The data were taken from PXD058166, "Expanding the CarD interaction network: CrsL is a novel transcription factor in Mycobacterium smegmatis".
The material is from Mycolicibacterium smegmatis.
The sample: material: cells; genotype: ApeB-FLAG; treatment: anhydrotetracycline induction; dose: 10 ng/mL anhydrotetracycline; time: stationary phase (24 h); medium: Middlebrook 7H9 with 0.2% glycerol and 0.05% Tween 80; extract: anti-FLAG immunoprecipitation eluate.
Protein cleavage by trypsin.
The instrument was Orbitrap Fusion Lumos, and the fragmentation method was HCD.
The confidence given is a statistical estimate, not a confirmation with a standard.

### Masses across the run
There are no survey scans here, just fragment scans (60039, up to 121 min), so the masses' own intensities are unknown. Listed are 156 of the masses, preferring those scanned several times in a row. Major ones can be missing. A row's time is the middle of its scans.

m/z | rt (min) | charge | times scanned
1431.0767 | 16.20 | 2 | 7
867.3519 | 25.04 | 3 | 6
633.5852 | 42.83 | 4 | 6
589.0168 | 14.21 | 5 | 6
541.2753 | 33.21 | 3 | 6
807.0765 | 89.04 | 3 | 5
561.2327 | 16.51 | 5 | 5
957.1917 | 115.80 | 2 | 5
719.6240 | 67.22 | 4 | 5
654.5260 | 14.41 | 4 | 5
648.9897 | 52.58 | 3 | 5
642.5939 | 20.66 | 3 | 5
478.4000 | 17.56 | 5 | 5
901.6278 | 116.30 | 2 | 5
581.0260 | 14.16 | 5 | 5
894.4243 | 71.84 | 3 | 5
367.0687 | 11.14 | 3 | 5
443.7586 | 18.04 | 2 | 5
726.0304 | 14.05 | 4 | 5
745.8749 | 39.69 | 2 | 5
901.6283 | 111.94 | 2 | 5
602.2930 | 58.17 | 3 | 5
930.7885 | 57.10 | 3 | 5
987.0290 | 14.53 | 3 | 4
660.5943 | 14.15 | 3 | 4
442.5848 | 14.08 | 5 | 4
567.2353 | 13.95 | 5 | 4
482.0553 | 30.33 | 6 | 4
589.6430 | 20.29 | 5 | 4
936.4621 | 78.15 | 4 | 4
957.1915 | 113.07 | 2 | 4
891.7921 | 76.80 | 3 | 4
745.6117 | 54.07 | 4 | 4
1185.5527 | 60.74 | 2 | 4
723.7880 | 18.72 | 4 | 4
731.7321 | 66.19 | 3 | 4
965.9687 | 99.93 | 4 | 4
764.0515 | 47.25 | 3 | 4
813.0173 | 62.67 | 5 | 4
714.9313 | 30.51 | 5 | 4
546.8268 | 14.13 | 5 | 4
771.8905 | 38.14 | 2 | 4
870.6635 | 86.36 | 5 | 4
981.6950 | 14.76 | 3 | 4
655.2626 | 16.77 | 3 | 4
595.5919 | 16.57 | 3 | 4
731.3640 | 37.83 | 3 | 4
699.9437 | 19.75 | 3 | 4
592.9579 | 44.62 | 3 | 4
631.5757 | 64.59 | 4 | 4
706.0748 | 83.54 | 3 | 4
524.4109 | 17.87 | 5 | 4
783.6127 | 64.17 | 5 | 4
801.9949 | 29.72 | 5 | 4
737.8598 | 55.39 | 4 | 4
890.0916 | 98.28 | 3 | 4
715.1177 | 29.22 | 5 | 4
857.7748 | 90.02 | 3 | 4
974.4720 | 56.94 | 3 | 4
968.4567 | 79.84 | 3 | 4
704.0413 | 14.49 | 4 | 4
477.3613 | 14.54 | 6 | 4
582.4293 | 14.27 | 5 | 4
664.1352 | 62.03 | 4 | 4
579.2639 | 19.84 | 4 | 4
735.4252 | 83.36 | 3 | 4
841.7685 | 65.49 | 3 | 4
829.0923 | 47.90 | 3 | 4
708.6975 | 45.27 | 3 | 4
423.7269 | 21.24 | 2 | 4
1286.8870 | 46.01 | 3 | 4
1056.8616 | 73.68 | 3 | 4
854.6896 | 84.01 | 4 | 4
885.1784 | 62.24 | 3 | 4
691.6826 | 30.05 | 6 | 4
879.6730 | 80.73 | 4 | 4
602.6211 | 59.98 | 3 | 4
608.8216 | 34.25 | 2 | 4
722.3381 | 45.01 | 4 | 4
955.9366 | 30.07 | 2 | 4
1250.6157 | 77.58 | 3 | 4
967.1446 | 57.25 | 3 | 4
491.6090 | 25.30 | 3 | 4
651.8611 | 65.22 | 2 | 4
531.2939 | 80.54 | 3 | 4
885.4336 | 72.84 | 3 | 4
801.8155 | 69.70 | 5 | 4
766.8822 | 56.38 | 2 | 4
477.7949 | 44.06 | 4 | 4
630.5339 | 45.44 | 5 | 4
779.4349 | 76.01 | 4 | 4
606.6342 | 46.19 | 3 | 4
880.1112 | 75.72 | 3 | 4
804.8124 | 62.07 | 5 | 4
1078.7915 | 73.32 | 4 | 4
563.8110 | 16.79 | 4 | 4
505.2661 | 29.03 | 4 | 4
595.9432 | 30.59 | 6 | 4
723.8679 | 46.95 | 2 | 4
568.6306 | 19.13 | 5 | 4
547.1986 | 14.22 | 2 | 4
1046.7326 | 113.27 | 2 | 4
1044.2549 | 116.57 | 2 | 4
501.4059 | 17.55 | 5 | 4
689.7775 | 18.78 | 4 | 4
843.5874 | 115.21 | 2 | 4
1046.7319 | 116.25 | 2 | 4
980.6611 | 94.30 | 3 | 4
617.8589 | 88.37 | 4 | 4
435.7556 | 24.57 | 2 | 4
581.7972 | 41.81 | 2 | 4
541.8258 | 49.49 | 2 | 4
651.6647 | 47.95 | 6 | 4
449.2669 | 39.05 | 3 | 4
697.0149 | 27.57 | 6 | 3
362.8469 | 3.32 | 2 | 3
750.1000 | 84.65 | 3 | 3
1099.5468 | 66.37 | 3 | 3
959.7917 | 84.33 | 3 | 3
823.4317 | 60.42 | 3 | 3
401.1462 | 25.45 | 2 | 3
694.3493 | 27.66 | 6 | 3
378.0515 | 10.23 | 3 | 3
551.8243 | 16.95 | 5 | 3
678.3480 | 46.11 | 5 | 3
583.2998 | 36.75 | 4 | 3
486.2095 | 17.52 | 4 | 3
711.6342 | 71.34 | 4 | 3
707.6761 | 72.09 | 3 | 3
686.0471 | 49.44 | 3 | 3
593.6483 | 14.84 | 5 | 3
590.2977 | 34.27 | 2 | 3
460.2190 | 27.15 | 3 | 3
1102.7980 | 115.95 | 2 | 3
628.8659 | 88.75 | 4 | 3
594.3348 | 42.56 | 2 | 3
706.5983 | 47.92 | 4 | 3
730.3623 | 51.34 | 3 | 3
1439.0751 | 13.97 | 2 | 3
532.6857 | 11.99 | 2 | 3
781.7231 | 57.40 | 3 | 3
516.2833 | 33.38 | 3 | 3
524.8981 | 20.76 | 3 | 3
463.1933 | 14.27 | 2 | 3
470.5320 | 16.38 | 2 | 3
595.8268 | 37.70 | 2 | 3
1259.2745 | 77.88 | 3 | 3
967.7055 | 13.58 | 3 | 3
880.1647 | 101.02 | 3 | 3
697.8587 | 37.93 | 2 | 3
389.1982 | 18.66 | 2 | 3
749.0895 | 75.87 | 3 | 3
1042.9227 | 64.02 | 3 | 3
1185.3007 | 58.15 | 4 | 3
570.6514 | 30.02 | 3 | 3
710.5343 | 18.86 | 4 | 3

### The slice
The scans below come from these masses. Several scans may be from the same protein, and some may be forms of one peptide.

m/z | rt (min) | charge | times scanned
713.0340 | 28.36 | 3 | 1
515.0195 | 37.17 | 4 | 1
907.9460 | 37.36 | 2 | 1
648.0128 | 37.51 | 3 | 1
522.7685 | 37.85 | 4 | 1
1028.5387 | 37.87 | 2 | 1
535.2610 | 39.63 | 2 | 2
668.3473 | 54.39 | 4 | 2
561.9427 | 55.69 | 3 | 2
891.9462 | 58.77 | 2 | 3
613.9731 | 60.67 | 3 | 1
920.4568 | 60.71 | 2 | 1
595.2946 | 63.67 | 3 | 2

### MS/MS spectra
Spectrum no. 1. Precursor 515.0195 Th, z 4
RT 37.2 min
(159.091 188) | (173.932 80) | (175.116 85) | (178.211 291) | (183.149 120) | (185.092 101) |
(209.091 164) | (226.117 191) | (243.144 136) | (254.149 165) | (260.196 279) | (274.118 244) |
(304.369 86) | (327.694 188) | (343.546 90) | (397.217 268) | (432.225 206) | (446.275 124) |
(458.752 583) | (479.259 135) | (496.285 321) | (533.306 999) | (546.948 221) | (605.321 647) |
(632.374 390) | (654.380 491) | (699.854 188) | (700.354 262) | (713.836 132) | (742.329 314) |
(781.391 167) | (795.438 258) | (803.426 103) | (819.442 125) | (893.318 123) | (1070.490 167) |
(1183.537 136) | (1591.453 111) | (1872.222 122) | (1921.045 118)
Best candidate: NKPGVYTKVC(+57.02)N(+0.98)YVSWIK (very high, 98%)
Protein: Serine protease 1 (PRSS1, P00760, Bos taurus), a common contaminant
Ion assignments: 533.306 = y(4); 632.374 = y(5); 496.285 = b(5); 260.196 = y(2); 397.217 = b(4); 700.354 = y(11)++ isotope; 795.438 = y(6); 274.118 = internal SW; 226.117 = b(2)-NH3; 159.091 = W immonium; 699.854 = y(11)++; 781.391 = y(12)++; 1070.490 = y(8); 254.149 = internal PGV; 243.144 = b(2); 479.259 = b(5)-NH3; 446.275 = y(3)

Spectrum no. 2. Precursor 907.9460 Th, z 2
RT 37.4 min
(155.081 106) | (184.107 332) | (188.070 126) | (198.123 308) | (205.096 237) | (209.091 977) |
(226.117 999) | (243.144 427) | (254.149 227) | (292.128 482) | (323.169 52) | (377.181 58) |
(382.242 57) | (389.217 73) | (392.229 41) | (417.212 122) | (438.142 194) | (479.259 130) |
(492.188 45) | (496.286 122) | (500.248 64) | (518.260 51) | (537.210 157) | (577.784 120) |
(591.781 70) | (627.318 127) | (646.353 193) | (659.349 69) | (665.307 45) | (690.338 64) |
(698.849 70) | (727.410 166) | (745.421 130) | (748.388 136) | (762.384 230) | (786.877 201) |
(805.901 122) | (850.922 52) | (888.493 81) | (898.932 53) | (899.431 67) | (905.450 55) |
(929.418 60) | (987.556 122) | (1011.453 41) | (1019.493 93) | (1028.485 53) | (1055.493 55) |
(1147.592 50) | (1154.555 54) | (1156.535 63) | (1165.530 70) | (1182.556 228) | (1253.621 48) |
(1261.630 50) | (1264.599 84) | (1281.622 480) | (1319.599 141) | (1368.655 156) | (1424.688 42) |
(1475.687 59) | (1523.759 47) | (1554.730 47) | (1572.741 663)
Best candidate: NKPGVYTKVC(+57.02)NYVSW (very high, 99%)
Protein: Serine protease 1 (PRSS1, P00760, Bos taurus), a common contaminant
Ion assignments: 226.117 = b(2)-NH3; 1572.741 = y(13); 292.128 = y(2); 243.144 = b(2); 205.096 = y(1); 762.384 = b(13)++; 254.149 = internal PGV; 786.877 = y(13)++; 438.142 = internal C(+57.02)NY; 646.353 = internal PGVYTK; 537.210 = internal VC(+57.02)NY; 1319.599 = y(10); 479.259 = b(5)-NH3; 417.212 = internal PGVY; 496.286 = b(5); 805.901 = b(14)++; 987.556 = b(9); 155.081 = internal PG; 888.493 = b(8); 659.349 = b(6); 899.431 = precursor-NH3++; 1156.535 = y(9); 1475.687 = y(12); 377.181 = internal NYV; 382.242 = internal KPGV; 1055.493 = y(8); 898.932 = precursor-H2O++; 323.169 = b(3)-NH3; 850.922 = y(14)++; 518.260 = internal PGVYT; 1147.592 = b(10); 1261.630 = b(11); 1554.730 = y(13)-H2O; 1523.759 = b(13); 1424.688 = b(12)

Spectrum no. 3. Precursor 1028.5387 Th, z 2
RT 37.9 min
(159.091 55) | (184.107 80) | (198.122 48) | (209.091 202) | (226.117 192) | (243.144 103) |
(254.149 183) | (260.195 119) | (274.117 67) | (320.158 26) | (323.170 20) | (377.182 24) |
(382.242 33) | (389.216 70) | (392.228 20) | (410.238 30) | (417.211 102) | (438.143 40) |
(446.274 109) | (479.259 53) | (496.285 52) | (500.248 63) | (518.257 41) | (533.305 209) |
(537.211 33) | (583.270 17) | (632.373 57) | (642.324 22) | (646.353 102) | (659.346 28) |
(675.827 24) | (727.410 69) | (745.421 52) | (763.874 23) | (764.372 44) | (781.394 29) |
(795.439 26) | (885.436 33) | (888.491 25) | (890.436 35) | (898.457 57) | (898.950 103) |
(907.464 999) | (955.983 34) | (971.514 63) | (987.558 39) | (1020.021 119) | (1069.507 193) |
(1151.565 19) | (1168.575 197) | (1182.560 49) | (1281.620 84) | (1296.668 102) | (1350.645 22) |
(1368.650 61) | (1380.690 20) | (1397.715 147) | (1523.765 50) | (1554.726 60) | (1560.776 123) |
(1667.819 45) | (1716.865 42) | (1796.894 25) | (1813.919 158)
Relative to scan 1, this peptide measures about 0.99 Da lighter. The peaks in common include that scan's b(2), b(5), y(2), y(3), y(4), y(5) and y(6). Moved by the same mass: scan 1's y(8) to 1069.507.
Best candidate: NKPGVYTKVC(+57.02)NYVSWIK (very high, 99%)
Protein: Serine protease 1 (PRSS1, P00760, Bos taurus), a common contaminant
Ion assignments: 907.464 = y(15)++; 533.305 = y(4); 1168.575 = y(9); 1069.507 = y(8); 226.117 = b(2)-NH3; 254.149 = internal PGV; 1813.919 = y(15); 1397.715 = y(11); 1560.776 = y(12); 260.195 = y(2); 1020.021 = precursor-NH3++; 446.274 = y(3); 243.144 = b(2); 646.353 = internal PGVYTK; 1296.668 = y(10); 417.211 = internal PGVY; 274.117 = internal SW; 971.514 = y(16)++; 898.457 = y(15)-H2O++; 632.373 = y(5); 159.091 = W immonium; 479.259 = b(5)-NH3; 496.285 = b(5); 1523.765 = b(13); 1716.865 = y(14); 518.257 = internal PGVYT; 438.143 = internal C(+57.02)NY; 987.558 = b(9); 537.211 = internal VC(+57.02)NY; 382.242 = internal KPGV; 659.346 = b(6); 795.439 = y(6); 320.158 = internal GVY; 888.491 = b(8); 377.182 = internal NYV; 642.324 = b(6)-NH3; 323.170 = b(3)-NH3; 1380.690 = y(11)-NH3

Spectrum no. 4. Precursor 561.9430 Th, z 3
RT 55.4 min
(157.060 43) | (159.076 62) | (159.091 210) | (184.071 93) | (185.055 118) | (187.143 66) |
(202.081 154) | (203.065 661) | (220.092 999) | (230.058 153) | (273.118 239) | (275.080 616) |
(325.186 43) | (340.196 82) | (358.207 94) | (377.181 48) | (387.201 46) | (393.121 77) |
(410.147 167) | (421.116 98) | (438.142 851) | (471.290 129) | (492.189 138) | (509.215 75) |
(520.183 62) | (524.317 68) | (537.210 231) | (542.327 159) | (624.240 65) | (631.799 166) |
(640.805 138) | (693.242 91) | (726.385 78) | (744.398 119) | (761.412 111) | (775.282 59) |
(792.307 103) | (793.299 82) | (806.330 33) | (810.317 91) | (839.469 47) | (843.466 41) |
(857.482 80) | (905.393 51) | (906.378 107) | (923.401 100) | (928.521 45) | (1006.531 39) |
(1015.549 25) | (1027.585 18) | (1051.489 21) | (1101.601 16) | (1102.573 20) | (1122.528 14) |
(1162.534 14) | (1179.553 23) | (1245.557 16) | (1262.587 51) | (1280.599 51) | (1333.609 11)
Best candidate: C(+57.02)NYVSWIKQTIASN (very high, 99%)
Protein: Serine protease 1 (PRSS1, P00760, Bos taurus), a common contaminant
Ion assignments: 220.092 = y(2); 438.142 = b(3); 203.065 = y(2)-NH3; 275.080 = b(2); 273.118 = y(3)-H2O; 537.210 = b(4); 159.091 = W immonium; 410.147 = a(3); 631.799 = b(10)-H2O++; 202.081 = y(2)-H2O; 640.805 = b(10)++; 471.290 = internal IKQT; 761.412 = y(7); 906.378 = b(7)-NH3; 792.307 = b(6)-H2O; 923.401 = b(7); 421.116 = b(3)-NH3; 358.207 = internal KQT; 810.317 = b(6); 793.299 = b(6)-NH3; 340.196 = internal KQT-H2O; 509.215 = a(4); 624.240 = b(5); 159.076 = internal AS; 520.183 = b(4)-NH3; 1262.587 = b(10)-H2O; 1280.599 = b(10); 905.393 = b(7)-H2O; 377.181 = internal NYV; 387.201 = internal SWI; 1179.553 = b(9); 1051.489 = b(8); 1162.534 = b(9)-NH3

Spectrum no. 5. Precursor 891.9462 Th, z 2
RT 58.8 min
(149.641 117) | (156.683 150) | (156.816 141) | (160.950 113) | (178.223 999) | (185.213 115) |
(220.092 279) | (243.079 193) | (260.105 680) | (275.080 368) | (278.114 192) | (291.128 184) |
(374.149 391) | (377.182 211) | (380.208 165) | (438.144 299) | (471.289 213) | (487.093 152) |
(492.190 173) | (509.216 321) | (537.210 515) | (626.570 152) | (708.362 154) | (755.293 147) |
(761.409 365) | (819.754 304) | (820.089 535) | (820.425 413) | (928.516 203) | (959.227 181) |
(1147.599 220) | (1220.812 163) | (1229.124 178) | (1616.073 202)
Against scan 4, this peptide measures about 99.07 Da heavier. Recurring here: that scan's y(2) and y(7). Shifted by that mass: scan 4's b(2) to 374.149 (b(3) here), b(3) to 537.210 (b(4) here).
Best candidate: VC(+57.02)NYVSWIKQTIASN (very high, 99%)
Protein: Serine protease 1 (PRSS1, P00760, Bos taurus), a common contaminant
Ion assignments: 260.105 = b(2); 537.210 = b(4); 374.149 = b(3); 761.409 = y(7); 509.216 = a(4); 438.144 = internal C(+57.02)NY; 220.092 = y(2); 1147.599 = y(10); 471.289 = internal IKQT; 377.182 = internal NYV; 291.128 = y(3)

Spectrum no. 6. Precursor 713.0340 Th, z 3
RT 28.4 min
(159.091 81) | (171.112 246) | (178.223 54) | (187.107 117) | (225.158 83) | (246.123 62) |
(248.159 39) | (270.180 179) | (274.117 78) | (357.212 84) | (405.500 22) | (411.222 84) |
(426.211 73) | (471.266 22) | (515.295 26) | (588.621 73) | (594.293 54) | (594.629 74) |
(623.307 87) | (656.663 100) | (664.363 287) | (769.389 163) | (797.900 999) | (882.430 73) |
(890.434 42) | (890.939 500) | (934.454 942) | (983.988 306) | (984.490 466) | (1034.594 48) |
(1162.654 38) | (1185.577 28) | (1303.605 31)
Best candidate: GIVSWGSGC(+57.02)AQKNKPGVYTK (very high, 99%)
Protein: Serine protease 1 (PRSS1, P00760, Bos taurus), a common contaminant
Ion assignments: 797.900 = y(15)++; 934.454 = y(17)++; 890.939 = y(16)++; 984.490 = y(18)++ isotope; 983.988 = y(18)++; 664.363 = y(6); 171.112 = b(2); 270.180 = b(3); 769.389 = y(14)++; 187.107 = internal VS; 623.307 = y(17)+++; 357.212 = b(4); 411.222 = y(3); 159.091 = W immonium; 274.117 = internal SW; 882.430 = y(16)-NH3++; 246.123 = internal SW-CO; 1034.594 = y(9); 248.159 = y(2); 1162.654 = y(10)

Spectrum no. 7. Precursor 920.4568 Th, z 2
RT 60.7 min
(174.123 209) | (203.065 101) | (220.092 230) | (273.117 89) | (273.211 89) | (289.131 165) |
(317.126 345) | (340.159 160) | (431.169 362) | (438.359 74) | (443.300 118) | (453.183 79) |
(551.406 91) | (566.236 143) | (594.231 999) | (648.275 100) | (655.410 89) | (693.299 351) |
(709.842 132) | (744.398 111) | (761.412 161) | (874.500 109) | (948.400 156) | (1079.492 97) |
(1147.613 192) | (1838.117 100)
Against scan 5, this peptide measures about 57.02 Da heavier. Shared peaks include scan 5's y(2), y(7) and y(10). Moved by the same mass: scan 5's b(2) to 317.126, b(3) to 431.169, b(4) to 594.231.
Best candidate: (+57.02)-VC(+57.02)NYVSWIKQTIASN (high, 90%)
Protein: Serine protease 1 (PRSS1, P00760, Bos taurus), a common contaminant
Ion assignments: 594.231 = b(4); 431.169 = b(3); 693.299 = b(5); 317.126 = b(2); 220.092 = y(2); 1147.613 = y(10); 289.131 = a(2); 761.412 = y(7); 948.400 = b(7)-H2O; 566.236 = a(4); 709.842 = b(11)-H2O++; 874.500 = y(8); 203.065 = y(2)-NH3; 1079.492 = b(8); 273.117 = y(3)-H2O

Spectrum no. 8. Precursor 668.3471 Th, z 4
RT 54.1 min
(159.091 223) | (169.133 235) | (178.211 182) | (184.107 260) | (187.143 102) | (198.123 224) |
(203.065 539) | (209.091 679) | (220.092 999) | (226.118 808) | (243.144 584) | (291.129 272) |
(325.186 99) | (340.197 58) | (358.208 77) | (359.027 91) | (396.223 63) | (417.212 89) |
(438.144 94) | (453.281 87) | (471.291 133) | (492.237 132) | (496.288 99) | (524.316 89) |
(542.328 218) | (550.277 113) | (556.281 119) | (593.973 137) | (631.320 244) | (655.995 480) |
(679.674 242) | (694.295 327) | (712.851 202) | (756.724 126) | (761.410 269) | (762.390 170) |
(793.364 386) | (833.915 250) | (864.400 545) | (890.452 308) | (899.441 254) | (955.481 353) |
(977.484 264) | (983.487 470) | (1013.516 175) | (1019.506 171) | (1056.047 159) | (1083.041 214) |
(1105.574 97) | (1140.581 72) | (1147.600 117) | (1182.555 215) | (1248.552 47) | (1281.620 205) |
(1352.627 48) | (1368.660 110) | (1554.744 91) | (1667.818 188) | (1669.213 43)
Against scan 2, the neutral mass is about 855.48 Da heavier. Recurring here: scan 2's b(2), b(5) and b(13)++.
Best candidate: NKPGVYTKVC(+57.02)NYVSWIKQTIASN (high, 90%)
Protein: Serine protease 1 (PRSS1, P00760, Bos taurus), a common contaminant
Ion assignments: 220.092 = y(2); 226.118 = b(2)-NH3; 243.144 = b(2); 203.065 = y(2)-NH3; 955.481 = b(16)++; 291.129 = y(3); 761.410 = y(7); 631.320 = b(11)++; 159.091 = W immonium; 712.851 = b(12)++; 762.390 = b(13)++; 471.291 = internal IKQT; 496.288 = b(5); 438.144 = internal C(+57.02)NY; 417.212 = internal PGVY; 358.208 = internal KQT; 340.197 = b(3)

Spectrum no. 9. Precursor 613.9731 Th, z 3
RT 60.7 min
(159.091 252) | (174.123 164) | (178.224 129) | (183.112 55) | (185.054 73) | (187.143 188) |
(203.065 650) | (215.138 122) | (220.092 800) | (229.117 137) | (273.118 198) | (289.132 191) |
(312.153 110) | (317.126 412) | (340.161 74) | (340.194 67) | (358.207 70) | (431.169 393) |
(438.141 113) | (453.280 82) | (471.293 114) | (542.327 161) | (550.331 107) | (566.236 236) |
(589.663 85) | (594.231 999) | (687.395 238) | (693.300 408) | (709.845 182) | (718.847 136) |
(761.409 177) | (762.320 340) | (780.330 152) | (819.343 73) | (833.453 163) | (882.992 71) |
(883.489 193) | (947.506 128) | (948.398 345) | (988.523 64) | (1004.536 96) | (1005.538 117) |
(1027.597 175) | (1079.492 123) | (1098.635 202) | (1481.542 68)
Same neutral mass as scan 7, in a different charge state and at about the same time. The peaks in common include scan 7's b(2), b(3), b(4), b(5), b(8), y(2) and y(7).
Best candidate: (+57.02)-VC(+57.02)NYVSWIKQTIASN (high, 90%)
Protein: Serine protease 1 (PRSS1, P00760, Bos taurus), a common contaminant
Ion assignments: 594.231 = b(4); 220.092 = y(2); 203.065 = y(2)-NH3; 317.126 = b(2); 693.300 = b(5); 431.169 = b(3); 948.398 = b(7)-H2O; 762.320 = b(6)-H2O; 159.091 = W immonium; 566.236 = a(4); 273.118 = y(3)-H2O; 289.132 = a(2); 187.143 = internal TI-CO; 709.845 = b(11)-H2O++; 761.409 = y(7); 780.330 = b(6); 718.847 = b(11)++; 1079.492 = b(8); 215.138 = internal TI; 471.293 = internal IKQT; 438.141 = internal C(+57.02)NY; 358.207 = internal KQT; 340.194 = internal KQT-H2O

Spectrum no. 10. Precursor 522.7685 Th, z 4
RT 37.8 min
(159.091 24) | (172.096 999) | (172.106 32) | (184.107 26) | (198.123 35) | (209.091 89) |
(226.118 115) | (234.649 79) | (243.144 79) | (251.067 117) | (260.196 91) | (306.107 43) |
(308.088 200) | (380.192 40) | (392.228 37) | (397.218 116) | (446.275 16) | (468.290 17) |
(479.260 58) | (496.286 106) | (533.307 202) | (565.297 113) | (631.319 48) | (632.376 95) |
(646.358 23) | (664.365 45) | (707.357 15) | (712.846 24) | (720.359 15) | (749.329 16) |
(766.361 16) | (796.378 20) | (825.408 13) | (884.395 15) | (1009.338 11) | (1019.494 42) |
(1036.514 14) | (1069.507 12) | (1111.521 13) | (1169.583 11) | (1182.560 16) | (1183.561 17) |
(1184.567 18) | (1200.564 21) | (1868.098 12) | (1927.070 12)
Best candidate: none found

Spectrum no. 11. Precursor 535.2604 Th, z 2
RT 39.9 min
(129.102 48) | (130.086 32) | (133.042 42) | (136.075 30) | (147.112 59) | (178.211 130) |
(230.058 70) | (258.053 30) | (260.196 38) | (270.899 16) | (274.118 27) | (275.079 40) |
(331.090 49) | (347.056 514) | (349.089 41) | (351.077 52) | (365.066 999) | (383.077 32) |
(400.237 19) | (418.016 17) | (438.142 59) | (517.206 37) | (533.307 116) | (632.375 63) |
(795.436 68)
Relative to scan 4, this peptide measures about 614.30 Da lighter. Recurring here: that scan's b(2) and b(3). Shifted by that mass: scan 4's y(7) to 147.112 (y(1) here).
Best candidate: C(+57.02)NYVSWIK (very high, 99%)
Protein: Serine protease 1 (PRSS1, P00760, Bos taurus), a common contaminant
Ion assignments: 533.307 = y(4); 795.436 = y(6); 632.375 = y(5); 147.112 = y(1); 438.142 = b(3); 129.102 = y(1)-H2O; 133.042 = a(1); 275.079 = b(2); 260.196 = y(2); 130.086 = y(1)-NH3; 136.075 = Y immonium; 258.053 = b(2)-NH3

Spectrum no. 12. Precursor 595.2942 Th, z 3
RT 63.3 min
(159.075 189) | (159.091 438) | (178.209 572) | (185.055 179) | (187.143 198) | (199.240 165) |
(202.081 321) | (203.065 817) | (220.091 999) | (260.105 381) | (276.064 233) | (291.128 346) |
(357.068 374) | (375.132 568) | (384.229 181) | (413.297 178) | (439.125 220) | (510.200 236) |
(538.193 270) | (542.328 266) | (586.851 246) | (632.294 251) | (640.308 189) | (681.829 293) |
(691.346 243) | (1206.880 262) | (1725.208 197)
Compared with scan 5, this peptide measures about 0.98 Da heavier. The peaks in common include that scan's b(2), y(2) and y(3). Shifted by that mass: that scan's b(3) to 375.132, b(4) to 538.193.
Best candidate: VC(+57.02)N(+0.98)YVSWIKQTIASN (high, 90%)
Protein: Serine protease 1 (PRSS1, P00760, Bos taurus), a common contaminant
Ion assignments: 220.091 = y(2); 203.065 = y(2)-NH3; 375.132 = b(3); 159.091 = W immonium; 260.105 = b(2); 291.128 = y(3); 202.081 = y(2)-H2O; 681.829 = b(11)-H2O++; 538.193 = b(4); 510.200 = a(4); 276.064 = internal C(+57.02)N(+0.98); 439.125 = internal C(+57.02)N(+0.98)Y; 640.308 = b(10)++; 159.075 = internal AS

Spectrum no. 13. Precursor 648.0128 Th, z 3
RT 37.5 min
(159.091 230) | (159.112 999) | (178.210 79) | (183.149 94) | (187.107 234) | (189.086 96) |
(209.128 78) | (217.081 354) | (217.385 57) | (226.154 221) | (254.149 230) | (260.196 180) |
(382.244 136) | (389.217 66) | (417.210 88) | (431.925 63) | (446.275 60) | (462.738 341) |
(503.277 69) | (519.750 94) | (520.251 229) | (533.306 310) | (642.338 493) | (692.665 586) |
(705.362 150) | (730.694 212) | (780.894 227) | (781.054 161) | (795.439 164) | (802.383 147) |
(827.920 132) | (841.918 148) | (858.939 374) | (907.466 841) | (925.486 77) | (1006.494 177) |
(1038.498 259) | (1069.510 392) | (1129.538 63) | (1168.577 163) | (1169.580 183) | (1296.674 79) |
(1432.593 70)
Relative to scan 3, the neutral mass is about 114.05 Da lighter. The peaks in common include that scan's y(2), y(3), y(4), y(6), y(8), y(9), y(10) and y(15)++. Shifted by that mass: scan 3's b(5) to 382.244 (b(4) here).
Best candidate: KPGVYTKVC(+57.02)NYVSWIK (very high, 99%)
Protein: Serine protease 1 (PRSS1, P00760, Bos taurus), a common contaminant
Ion assignments: 159.112 = internal VS-CO; 907.466 = y(15)++; 642.338 = precursor-NH3+++; 1069.510 = y(8); 858.939 = y(14)++; 533.306 = y(4); 187.107 = internal VS; 254.149 = internal PGV; 159.091 = W immonium; 780.894 = y(12)++; 226.154 = b(2); 1169.580 = y(9) isotope; 260.196 = y(2); 795.439 = y(6); 1168.577 = y(9); 705.362 = b(12)++; 841.918 = b(14)++; 382.244 = b(4); 417.210 = internal PGVY; 1296.674 = y(10); 209.128 = b(2)-NH3; 389.217 = y(6)-H2O++; 446.275 = y(3)

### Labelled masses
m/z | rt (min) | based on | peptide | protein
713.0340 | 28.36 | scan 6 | GIVSWGSGC(+57.02)AQKNKPGVYTK | PRSS1 of Bos taurus, a contaminant
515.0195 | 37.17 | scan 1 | NKPGVYTKVC(+57.02)N(+0.98)YVSWIK | PRSS1 of Bos taurus, a contaminant
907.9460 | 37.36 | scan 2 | NKPGVYTKVC(+57.02)NYVSW | PRSS1 of Bos taurus, a contaminant
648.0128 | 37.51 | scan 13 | KPGVYTKVC(+57.02)NYVSWIK | PRSS1 of Bos taurus, a contaminant
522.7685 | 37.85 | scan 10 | not assigned | -
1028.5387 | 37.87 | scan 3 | NKPGVYTKVC(+57.02)NYVSWIK | PRSS1 of Bos taurus, a contaminant
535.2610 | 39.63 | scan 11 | C(+57.02)NYVSWIK | PRSS1 of Bos taurus, a contaminant
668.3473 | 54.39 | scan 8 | NKPGVYTKVC(+57.02)NYVSWIKQTIASN | PRSS1 of Bos taurus, a contaminant
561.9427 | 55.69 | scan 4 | C(+57.02)NYVSWIKQTIASN | PRSS1 of Bos taurus, a contaminant
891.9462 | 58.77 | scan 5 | VC(+57.02)NYVSWIKQTIASN | PRSS1 of Bos taurus, a contaminant
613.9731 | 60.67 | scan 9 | (+57.02)-VC(+57.02)NYVSWIKQTIASN | PRSS1 of Bos taurus, a contaminant
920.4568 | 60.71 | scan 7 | (+57.02)-VC(+57.02)NYVSWIKQTIASN | PRSS1 of Bos taurus, a contaminant
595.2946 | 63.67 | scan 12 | VC(+57.02)N(+0.98)YVSWIKQTIASN | PRSS1 of Bos taurus, a contaminant

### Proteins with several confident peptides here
- Scans 1, 2, 3, 4, 5, 6, 7, 8, 9, 11, 12 and 13: 8 peptides of Serine protease 1 (PRSS1, P00760, Bos taurus), a common contaminant. These scans cover residues 212-246 of its 246 residues.